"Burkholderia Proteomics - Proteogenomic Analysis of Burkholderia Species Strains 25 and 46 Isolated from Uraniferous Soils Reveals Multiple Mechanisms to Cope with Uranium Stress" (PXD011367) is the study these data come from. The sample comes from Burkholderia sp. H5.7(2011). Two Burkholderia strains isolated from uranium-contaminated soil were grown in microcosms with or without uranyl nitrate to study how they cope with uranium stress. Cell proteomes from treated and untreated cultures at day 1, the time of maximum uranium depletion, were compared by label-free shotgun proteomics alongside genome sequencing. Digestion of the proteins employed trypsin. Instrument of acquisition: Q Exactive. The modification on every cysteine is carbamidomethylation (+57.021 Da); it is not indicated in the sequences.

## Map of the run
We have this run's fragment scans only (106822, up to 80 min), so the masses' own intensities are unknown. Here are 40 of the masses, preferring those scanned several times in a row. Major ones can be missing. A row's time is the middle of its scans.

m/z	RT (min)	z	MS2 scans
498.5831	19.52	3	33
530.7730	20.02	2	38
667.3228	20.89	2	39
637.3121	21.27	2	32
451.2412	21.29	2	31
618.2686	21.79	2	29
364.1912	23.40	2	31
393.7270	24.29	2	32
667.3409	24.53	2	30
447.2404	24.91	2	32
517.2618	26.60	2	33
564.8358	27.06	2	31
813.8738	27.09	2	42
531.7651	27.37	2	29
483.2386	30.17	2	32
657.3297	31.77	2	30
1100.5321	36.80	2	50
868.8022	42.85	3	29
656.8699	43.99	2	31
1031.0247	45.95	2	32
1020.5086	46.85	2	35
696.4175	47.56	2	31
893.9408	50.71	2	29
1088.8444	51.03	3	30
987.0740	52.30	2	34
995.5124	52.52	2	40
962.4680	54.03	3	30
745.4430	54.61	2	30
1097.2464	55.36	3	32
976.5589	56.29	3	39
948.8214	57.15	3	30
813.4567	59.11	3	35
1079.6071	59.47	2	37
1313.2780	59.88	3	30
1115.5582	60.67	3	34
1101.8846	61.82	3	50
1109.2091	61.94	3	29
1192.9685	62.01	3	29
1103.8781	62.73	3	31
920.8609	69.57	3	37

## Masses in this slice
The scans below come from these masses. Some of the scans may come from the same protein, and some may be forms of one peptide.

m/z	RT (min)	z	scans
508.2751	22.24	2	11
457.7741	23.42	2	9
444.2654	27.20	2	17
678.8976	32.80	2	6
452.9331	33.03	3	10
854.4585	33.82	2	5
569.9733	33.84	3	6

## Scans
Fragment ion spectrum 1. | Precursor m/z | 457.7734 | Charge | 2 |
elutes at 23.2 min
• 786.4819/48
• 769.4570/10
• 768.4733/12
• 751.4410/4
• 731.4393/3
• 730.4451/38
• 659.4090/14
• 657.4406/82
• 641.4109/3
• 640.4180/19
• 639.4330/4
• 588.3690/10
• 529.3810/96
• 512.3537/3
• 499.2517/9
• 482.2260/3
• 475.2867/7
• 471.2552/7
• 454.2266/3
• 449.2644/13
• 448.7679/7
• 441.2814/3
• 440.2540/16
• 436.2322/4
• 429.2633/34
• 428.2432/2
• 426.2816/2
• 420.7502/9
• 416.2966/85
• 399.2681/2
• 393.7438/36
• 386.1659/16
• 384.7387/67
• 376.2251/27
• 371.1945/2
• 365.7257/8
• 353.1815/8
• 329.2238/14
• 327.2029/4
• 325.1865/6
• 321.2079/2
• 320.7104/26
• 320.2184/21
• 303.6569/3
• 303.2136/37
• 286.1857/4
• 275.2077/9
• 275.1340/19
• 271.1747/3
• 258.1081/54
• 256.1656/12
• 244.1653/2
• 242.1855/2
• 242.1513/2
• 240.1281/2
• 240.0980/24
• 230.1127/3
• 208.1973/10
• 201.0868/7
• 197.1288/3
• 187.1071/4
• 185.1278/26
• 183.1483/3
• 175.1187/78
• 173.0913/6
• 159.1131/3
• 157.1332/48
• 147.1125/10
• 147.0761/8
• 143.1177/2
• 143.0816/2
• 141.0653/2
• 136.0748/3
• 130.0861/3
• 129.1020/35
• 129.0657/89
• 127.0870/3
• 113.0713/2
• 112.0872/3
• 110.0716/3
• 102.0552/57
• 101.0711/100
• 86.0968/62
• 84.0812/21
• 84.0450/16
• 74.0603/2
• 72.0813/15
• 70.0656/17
Explained peaks:
m/z 101.07: a2
m/z 529.38: y4
m/z 129.07: b2
m/z 416.30: y3
m/z 657.44: y5
m/z 175.12: y1
m/z 384.74: y6-H2O++
m/z 86.10: imm(L/I)
m/z 102.06: imm(E)
m/z 258.11: b3
m/z 786.48: y6
m/z 303.21: y2
m/z 393.74: y6++
m/z 429.26: y7++
m/z 320.71: y5-NH3++
m/z 240.10: b3-H2O
m/z 84.08: imm(K-NH3)
m/z 640.42: y5-NH3
m/z 84.05: imm(E-H2O)
m/z 386.17: b4
m/z 329.22: y5++
m/z 449.26: prec-NH3++
m/z 768.47: y6-H2O
m/z 769.46: y6-NH3
m/z 499.25: b5
m/z 420.75: y7-NH3++
m/z 353.18: int(EQI-H2O)
m/z 448.77: prec-H2O++
m/z 201.09: int(AE)
m/z 471.26: a5
m/z 173.09: int(AE-CO)
m/z 286.19: y2-NH3
m/z 482.23: b5-NH3
m/z 112.09: imm(R-NH3)
m/z 512.35: y4-NH3
m/z 230.11: a3
m/z 399.27: y3-NH3
m/z 371.19: int(EQI)
m/z 242.19: int(LK)
m/z 242.15: int(QI)
Likeliest peptide: GAEQILKR
Confidence: 99%
Another precursor seems to contribute: ALAALAEKK, charge 2, m/z 457.79; its peaks: y1 147.11, b2 185.13, b3 256.17, y2 275.21, b4 327.20, y4 475.29, y5 588.37, y6 659.41, y7 730.45

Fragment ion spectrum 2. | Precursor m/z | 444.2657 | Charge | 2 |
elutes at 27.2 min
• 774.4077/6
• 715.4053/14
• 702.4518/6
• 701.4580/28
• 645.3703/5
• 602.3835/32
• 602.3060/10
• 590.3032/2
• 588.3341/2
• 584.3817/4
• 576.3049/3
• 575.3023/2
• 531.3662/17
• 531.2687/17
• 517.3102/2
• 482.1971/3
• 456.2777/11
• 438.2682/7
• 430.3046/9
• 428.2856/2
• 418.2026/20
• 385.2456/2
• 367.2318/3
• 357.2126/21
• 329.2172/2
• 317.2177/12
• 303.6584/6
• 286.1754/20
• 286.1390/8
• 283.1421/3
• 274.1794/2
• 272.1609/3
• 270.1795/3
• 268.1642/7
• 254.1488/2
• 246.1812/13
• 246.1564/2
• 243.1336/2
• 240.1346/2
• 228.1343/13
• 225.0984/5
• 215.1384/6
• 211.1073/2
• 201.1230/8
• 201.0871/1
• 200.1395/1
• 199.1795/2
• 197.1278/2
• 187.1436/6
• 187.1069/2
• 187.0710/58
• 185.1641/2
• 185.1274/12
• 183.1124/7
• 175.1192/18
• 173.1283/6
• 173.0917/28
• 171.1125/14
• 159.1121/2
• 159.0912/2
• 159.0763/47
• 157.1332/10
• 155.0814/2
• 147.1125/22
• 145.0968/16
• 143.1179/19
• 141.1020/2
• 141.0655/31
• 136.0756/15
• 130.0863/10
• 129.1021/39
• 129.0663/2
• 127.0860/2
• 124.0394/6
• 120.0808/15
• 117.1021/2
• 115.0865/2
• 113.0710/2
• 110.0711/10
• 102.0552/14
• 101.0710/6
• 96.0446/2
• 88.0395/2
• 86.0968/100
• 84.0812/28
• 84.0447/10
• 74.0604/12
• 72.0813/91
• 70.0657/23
Explained peaks:
m/z 86.10: imm(L/I)
m/z 72.08: imm(V)
m/z 187.07: b2
m/z 159.08: a2
m/z 129.10: y1-H2O
m/z 602.38: y6
m/z 84.08: imm(K-NH3)
m/z 701.46: y7
m/z 147.11: y1
m/z 143.12: int(VA-CO)
m/z 102.06: imm(E)
m/z 171.11: int(VA)
m/z 246.18: y2
m/z 317.22: y3
m/z 74.06: imm(T)
m/z 185.13: int(LA)
m/z 130.09: y1-NH3
m/z 157.13: int(LA-CO)
m/z 84.04: imm(E-H2O)
m/z 430.30: y4
m/z 286.14: b3
m/z 187.14: int(TL-CO)
m/z 215.14: int(TL)
m/z 584.38: y6-H2O
m/z 272.16: int(VAT)
m/z 254.15: int(VAT-H2O)
m/z 385.25: int(VATL)
m/z 197.13: int(TL-H2O)
Likeliest peptide: GEVATLAVK
Confidence: 98%
Another precursor seems to contribute: TALAIGADR, charge 2, m/z 444.25; its peaks: b2 173.09, y1 175.12, b3 286.18, b4 357.21, y4 418.20, y7 715.41

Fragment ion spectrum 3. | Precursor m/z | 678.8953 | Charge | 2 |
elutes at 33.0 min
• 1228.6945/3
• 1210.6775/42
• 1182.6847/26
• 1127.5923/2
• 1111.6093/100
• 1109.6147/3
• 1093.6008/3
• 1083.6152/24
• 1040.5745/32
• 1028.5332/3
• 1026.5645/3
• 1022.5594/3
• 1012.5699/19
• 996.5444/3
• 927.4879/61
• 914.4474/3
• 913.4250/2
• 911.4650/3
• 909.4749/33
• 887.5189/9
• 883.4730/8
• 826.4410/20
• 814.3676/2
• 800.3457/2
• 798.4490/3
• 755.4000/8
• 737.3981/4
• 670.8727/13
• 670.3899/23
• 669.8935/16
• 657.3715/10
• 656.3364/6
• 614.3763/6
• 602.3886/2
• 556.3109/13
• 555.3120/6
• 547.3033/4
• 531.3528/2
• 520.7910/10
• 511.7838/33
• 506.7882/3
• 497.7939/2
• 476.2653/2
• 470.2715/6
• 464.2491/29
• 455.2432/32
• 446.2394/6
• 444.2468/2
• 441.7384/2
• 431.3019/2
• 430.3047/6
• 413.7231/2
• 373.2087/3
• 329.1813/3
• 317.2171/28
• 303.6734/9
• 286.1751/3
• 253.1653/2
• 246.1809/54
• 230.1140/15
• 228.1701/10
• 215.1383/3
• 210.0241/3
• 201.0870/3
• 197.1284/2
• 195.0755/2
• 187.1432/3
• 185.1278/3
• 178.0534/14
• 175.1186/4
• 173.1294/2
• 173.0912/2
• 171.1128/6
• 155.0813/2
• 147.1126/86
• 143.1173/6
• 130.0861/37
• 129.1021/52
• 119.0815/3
Compared with scan 2, this peptide measures about 469.26 Da heavier. The peaks in common include scan 2's y1, y2, y3, y4 and y6. Moved by the same mass: that scan's b2 to 656.34 (b6 here), b3 to 755.40 (b7 here).
Explained peaks:
m/z 1111.61: b11
m/z 147.11: y1
m/z 927.49: b9
m/z 246.18: y2
m/z 129.10: y1-H2O
m/z 1210.68: b12
m/z 130.09: y1-NH3
m/z 909.47: b9-H2O
m/z 511.78: b10-H2O++
m/z 455.24: b9-H2O++
m/z 1040.57: b10
m/z 464.25: b9++
m/z 317.22: y3
m/z 1182.68: a12
m/z 1083.62: a11
m/z 670.39: prec-NH3++
m/z 826.44: b8
m/z 669.89: prec-H2O++
m/z 556.31: b11++
m/z 520.79: b10++
m/z 228.17: y2-H2O
m/z 887.52: y9
m/z 755.40: b7
m/z 143.12: int(VA-CO)
m/z 470.27: b4
m/z 656.34: b6
m/z 430.30: y4
m/z 614.38: y12++
m/z 171.11: int(VA)
m/z 737.40: b7-H2O
m/z 547.30: b11-H2O++
m/z 798.45: a8
m/z 185.13: int(AL)
m/z 1093.60: b11-H2O
m/z 215.14: int(TL)
m/z 286.18: a3
m/z 1022.56: b10-H2O
m/z 201.09: b2
m/z 187.14: int(TL-CO)
m/z 413.72: b8++
m/z 197.13: int(TL-H2O)
m/z 531.35: y5
m/z 602.39: y6
m/z 173.09: a2
Likeliest peptide: EALRGEVATLAVK
Confidence: 99%

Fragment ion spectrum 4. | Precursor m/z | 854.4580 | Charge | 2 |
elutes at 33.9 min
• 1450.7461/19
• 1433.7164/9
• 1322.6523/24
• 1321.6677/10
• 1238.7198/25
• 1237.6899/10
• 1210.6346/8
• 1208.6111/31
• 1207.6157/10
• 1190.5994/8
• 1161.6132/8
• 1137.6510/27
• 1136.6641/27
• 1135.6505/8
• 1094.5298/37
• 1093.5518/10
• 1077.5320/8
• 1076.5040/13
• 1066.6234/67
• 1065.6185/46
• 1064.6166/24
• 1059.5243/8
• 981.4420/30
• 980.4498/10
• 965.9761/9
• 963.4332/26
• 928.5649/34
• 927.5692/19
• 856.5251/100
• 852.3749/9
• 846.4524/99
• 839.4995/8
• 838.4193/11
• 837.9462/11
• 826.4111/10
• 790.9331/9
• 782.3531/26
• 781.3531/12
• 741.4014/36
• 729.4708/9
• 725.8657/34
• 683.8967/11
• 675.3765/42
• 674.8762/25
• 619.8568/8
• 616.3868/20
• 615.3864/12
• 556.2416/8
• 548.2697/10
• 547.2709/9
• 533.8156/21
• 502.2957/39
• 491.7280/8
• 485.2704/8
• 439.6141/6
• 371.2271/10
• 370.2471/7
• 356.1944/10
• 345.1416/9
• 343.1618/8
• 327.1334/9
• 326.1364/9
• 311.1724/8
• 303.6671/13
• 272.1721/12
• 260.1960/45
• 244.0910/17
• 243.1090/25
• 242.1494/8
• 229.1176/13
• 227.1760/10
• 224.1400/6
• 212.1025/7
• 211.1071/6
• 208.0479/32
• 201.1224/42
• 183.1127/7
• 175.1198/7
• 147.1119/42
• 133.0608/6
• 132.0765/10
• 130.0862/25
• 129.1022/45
Explained peaks:
m/z 856.53: y7
m/z 129.10: y1-H2O
m/z 260.20: y2
m/z 147.11: y1
m/z 201.12: a2
m/z 502.30: y4
m/z 963.43: b9-NH3
m/z 130.09: y1-NH3
m/z 1064.62: y9
m/z 927.57: y8
m/z 1076.50: b10-NH3
m/z 229.12: b2
m/z 781.35: b7
m/z 615.39: y5
m/z 356.19: int(LNQ)
m/z 980.45: b9
m/z 371.23: y3-NH3
m/z 326.14: b3-H2O
m/z 547.27: b10++
m/z 345.14: int(DQT)
m/z 852.37: b8
m/z 485.27: y4-NH3
m/z 343.16: int(VDQ)
m/z 839.50: y7-NH3
m/z 1135.65: y10
m/z 211.11: b2-H2O
Likeliest peptide: EVDQTAHAQLLNQLK
Confidence: 99%

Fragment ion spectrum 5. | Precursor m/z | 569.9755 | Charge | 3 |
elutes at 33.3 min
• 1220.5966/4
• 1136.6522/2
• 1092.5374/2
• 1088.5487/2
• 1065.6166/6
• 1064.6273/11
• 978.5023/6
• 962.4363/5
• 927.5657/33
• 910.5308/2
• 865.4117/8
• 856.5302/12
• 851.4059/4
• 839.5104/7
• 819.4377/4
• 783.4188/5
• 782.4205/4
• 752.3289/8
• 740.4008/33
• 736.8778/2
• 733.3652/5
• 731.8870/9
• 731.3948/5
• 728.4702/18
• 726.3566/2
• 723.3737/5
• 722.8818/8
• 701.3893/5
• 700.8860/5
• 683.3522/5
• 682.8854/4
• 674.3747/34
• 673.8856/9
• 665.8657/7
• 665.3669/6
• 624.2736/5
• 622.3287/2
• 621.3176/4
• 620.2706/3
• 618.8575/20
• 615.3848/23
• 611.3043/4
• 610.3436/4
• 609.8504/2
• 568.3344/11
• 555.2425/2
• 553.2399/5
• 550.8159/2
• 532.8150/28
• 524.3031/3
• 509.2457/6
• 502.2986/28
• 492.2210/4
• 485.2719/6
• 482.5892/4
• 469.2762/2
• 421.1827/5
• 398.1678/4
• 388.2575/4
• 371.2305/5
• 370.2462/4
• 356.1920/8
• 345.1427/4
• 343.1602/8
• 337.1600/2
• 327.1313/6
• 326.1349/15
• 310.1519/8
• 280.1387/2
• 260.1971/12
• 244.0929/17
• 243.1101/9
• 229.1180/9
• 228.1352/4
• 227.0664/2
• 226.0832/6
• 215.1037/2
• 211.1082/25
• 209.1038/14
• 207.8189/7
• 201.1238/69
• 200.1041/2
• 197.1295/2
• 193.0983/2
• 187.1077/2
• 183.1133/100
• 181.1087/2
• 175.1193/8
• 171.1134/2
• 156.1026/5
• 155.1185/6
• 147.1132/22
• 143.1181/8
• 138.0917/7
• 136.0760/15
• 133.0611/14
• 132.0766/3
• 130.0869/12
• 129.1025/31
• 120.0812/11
The same neutral mass as scan 4, in a different charge state. Shared peaks include scan 4's b2, y1, y2, y4, y5, y7, y8 and y9.
Explained peaks:
m/z 201.12: a2
m/z 674.37: y12-NH3++
m/z 740.40: y13++
m/z 927.57: y8
m/z 129.10: y1-H2O
m/z 502.30: y4
m/z 532.82: y9++
m/z 211.11: b2-H2O
m/z 615.38: y5
m/z 147.11: y1
m/z 618.86: y11++
m/z 728.47: y6
m/z 244.09: int(DQ)
m/z 326.13: b3-H2O
m/z 209.10: int(AH)
m/z 130.09: y1-NH3
m/z 856.53: y7
m/z 260.20: y2
m/z 568.33: y10++
m/z 1064.63: y9
m/z 243.11: int(NQ)
m/z 673.89: y12-H2O++
m/z 731.89: y13-NH3++
m/z 229.12: b2
m/z 356.19: int(LNQ)
m/z 310.15: int(TAH)
m/z 343.16: int(VDQ)
m/z 839.51: y7-NH3
m/z 485.27: y4-NH3
m/z 327.13: int(DQT-H2O)
m/z 371.23: y3-NH3
m/z 731.39: y13-H2O++
m/z 962.44: b9-H2O
m/z 682.89: y12++
m/z 345.14: int(DQT)
m/z 370.25: y3-H2O
m/z 388.26: y3
m/z 228.14: int(LN)
m/z 610.34: y11-NH3++
m/z 524.30: y9-NH3++
m/z 200.10: int(AQ)
m/z 469.28: int(QLLN)
m/z 555.24: b5-H2O
m/z 181.11: int(AH-CO)
m/z 215.10: int(VD)
m/z 609.85: y11-H2O++
m/z 280.14: int(AHA)
m/z 337.16: int(HAQ)
m/z 187.11: int(VD-CO)
m/z 910.53: y8-NH3
Likeliest peptide: EVDQTAHAQLLNQLK
Confidence: 99%

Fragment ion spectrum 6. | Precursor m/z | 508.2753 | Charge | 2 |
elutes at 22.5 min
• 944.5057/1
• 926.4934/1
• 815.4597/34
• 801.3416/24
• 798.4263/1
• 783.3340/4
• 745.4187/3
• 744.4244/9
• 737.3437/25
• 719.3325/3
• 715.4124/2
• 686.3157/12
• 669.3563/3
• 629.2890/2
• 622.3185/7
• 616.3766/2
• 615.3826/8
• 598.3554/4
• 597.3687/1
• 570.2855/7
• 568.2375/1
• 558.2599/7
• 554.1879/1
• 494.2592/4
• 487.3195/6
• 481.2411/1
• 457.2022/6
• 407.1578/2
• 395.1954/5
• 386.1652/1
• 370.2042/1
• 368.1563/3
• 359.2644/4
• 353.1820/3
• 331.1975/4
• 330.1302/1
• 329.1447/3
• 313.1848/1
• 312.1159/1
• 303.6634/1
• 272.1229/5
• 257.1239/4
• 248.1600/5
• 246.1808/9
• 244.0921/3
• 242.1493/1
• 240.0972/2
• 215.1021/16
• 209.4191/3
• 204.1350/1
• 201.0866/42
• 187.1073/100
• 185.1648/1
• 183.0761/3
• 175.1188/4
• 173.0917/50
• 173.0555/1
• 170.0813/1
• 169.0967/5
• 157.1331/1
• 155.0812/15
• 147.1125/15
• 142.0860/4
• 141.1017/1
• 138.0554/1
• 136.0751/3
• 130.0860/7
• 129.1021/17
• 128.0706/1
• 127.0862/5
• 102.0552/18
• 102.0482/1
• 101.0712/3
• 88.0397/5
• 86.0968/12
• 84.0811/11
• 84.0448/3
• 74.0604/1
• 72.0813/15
Explained peaks:
m/z 173.09: a2
m/z 201.09: b2
m/z 815.46: y7
m/z 102.06: imm(E)
m/z 129.10: y1-H2O
m/z 72.08: imm(V)
m/z 147.11: y1
m/z 86.10: imm(L/I)
m/z 84.08: imm(K-NH3)
m/z 744.42: y6
m/z 246.18: y2
m/z 615.38: y5
m/z 130.09: y1-NH3
m/z 457.20: int(AEQQ)
m/z 487.32: y4
m/z 272.12: b3
m/z 359.26: y3
m/z 598.36: y5-NH3
m/z 101.07: imm(Q)
m/z 84.04: imm(E-H2O)
m/z 368.16: int(EQQ-H2O)
m/z 329.14: int(AEQ)
m/z 183.08: b2-H2O
m/z 926.49: y8-H2O
m/z 312.12: int(EAE-H2O)
m/z 944.51: y8
m/z 330.13: int(EAE)
m/z 386.17: int(EQQ)
m/z 798.43: y7-NH3
Likeliest peptide: AEAEQQIVK
Confidence: 99%

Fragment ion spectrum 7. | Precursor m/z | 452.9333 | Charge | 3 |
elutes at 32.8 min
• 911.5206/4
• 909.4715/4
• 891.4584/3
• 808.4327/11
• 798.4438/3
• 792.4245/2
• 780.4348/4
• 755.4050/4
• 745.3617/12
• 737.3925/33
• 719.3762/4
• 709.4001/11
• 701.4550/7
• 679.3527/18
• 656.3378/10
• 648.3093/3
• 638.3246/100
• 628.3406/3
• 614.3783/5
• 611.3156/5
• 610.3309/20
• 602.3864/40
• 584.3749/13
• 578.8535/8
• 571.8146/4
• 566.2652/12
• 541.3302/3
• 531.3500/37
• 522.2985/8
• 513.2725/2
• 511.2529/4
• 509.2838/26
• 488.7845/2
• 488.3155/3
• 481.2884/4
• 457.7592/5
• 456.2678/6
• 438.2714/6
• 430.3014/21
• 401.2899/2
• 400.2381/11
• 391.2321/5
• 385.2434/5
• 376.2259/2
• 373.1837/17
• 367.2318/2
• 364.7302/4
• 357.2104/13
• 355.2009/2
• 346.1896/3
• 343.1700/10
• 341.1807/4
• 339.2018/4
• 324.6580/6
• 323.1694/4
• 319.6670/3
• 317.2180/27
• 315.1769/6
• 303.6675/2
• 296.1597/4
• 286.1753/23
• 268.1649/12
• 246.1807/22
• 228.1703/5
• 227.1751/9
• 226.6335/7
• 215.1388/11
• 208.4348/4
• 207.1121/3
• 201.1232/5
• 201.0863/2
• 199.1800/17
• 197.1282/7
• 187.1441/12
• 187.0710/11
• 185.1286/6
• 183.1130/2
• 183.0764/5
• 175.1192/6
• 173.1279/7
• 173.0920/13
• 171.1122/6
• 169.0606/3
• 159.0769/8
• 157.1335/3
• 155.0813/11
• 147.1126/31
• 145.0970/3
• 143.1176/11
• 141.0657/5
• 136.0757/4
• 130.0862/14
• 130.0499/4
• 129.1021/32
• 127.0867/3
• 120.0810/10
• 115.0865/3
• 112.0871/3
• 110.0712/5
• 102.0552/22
The same neutral mass as scan 3, in a different charge state and at about the same time. Shared peaks include that scan's b7, y1, y2, y3, y4, y5, y6 and y12++.
Explained peaks:
m/z 638.32: b6-H2O
m/z 602.39: y6
m/z 531.35: y5
m/z 737.39: b7-H2O
m/z 129.10: y1-H2O
m/z 147.11: y1
m/z 317.22: y3
m/z 509.28: b5-H2O
m/z 286.18: a3
m/z 102.06: a1
m/z 246.18: y2
m/z 430.30: y4
m/z 130.09: y1-NH3
m/z 173.09: a2
m/z 357.21: int(ATLA)
m/z 584.37: y6-H2O
m/z 187.14: int(TL-CO)
m/z 215.14: int(TL)
m/z 808.43: b8-H2O
m/z 143.12: int(VA-CO)
m/z 187.07: int(GE)
m/z 343.17: int(RGE)
m/z 656.34: b6
m/z 578.85: y11++
m/z 159.08: int(GE-CO)
m/z 226.63: b4-H2O++
m/z 701.46: y7
m/z 197.13: int(TL-H2O)
m/z 185.13: int(AL)
m/z 171.11: int(VA)
m/z 614.38: y12++
m/z 385.24: int(VATL)
m/z 183.08: b2-H2O
m/z 228.17: y2-H2O
m/z 296.16: b3-H2O
m/z 909.47: b9-H2O
m/z 755.41: b7
m/z 628.34: a6
m/z 157.13: int(AL-CO)
m/z 112.09: imm(R-NH3)
m/z 319.67: b6-H2O++
m/z 169.06: int(GE-H2O)
m/z 201.09: b2
Likeliest peptide: EALRGEVATLAVK
Confidence: 99%

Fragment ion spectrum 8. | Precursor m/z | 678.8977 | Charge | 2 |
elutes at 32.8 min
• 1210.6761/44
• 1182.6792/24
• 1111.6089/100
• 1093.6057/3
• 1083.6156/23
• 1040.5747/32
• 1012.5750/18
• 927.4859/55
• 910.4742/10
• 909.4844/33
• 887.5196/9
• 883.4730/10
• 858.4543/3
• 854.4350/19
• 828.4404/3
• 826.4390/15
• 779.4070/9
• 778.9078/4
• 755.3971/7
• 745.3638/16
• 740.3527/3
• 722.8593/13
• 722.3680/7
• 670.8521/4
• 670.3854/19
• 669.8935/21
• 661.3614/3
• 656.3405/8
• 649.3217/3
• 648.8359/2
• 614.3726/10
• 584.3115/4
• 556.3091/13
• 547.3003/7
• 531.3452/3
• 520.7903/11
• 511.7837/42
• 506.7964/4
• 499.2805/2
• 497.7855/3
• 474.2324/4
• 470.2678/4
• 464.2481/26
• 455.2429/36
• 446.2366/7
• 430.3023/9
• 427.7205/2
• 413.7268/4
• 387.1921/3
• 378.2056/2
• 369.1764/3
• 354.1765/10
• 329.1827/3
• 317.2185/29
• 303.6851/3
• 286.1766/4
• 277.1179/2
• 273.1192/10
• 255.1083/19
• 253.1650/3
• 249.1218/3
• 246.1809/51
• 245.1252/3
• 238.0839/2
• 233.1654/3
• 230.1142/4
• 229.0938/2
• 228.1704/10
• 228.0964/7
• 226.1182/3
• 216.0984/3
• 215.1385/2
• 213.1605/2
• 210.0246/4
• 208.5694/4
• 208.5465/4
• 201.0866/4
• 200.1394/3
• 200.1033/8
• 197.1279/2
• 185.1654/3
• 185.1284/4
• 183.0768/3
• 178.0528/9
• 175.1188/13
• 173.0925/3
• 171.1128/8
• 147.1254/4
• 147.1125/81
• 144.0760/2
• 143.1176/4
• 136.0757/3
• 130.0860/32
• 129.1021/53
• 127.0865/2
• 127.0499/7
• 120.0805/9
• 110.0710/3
Same neutral mass as scan 7, at another charge and at about the same time. The peaks in common include scan 7's b6, b7, y1, y2, y3, y4, y5 and y12++.
Explained peaks:
m/z 1111.61: b11
m/z 147.11: y1
m/z 927.49: b9
m/z 129.10: y1-H2O
m/z 246.18: y2
m/z 1210.68: b12
m/z 511.78: b10-H2O++
m/z 455.24: b9-H2O++
m/z 909.48: b9-H2O
m/z 130.09: y1-NH3
m/z 1040.57: b10
m/z 317.22: y3
m/z 464.25: b9++
m/z 1182.68: a12
m/z 1083.62: a11
m/z 669.89: prec-H2O++
m/z 670.39: prec-NH3++
m/z 1012.58: a10
m/z 826.44: b8
m/z 556.31: b11++
m/z 520.79: b10++
m/z 614.37: y12++
m/z 228.17: y2-H2O
m/z 430.30: y4
m/z 887.52: y9
m/z 171.11: int(VA)
m/z 656.34: b6
m/z 547.30: b11-H2O++
m/z 755.40: b7
m/z 470.27: b4
m/z 143.12: int(VA-CO)
m/z 201.09: b2
m/z 185.13: int(AL)
m/z 413.73: b8++
m/z 286.18: a3
m/z 531.35: y5
m/z 1093.61: b11-H2O
m/z 173.09: a2
m/z 183.08: b2-H2O
m/z 197.13: int(TL-H2O)
m/z 378.21: b7++
m/z 215.14: int(TL)
Likeliest peptide: EALRGEVATLAVK
Confidence: 99%

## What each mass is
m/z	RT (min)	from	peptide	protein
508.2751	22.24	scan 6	AEAEQQIVK	atpF
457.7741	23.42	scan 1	GAEQILKR	atpF
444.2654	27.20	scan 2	GEVATLAVK	atpF
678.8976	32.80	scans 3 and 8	EALRGEVATLAVK	atpF
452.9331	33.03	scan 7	EALRGEVATLAVK	atpF
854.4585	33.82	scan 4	EVDQTAHAQLLNQLK	atpF
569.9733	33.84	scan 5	EVDQTAHAQLLNQLK	atpF

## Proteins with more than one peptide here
- Scans 1, 2, 3, 4, 5, 6, 7 and 8: 5 peptides of ATP synthase subunit b (atpF, A0A119HCR3, Burkholderia ubonensis). These scans cover residues 107-115 and 118-153 of its 156 residues.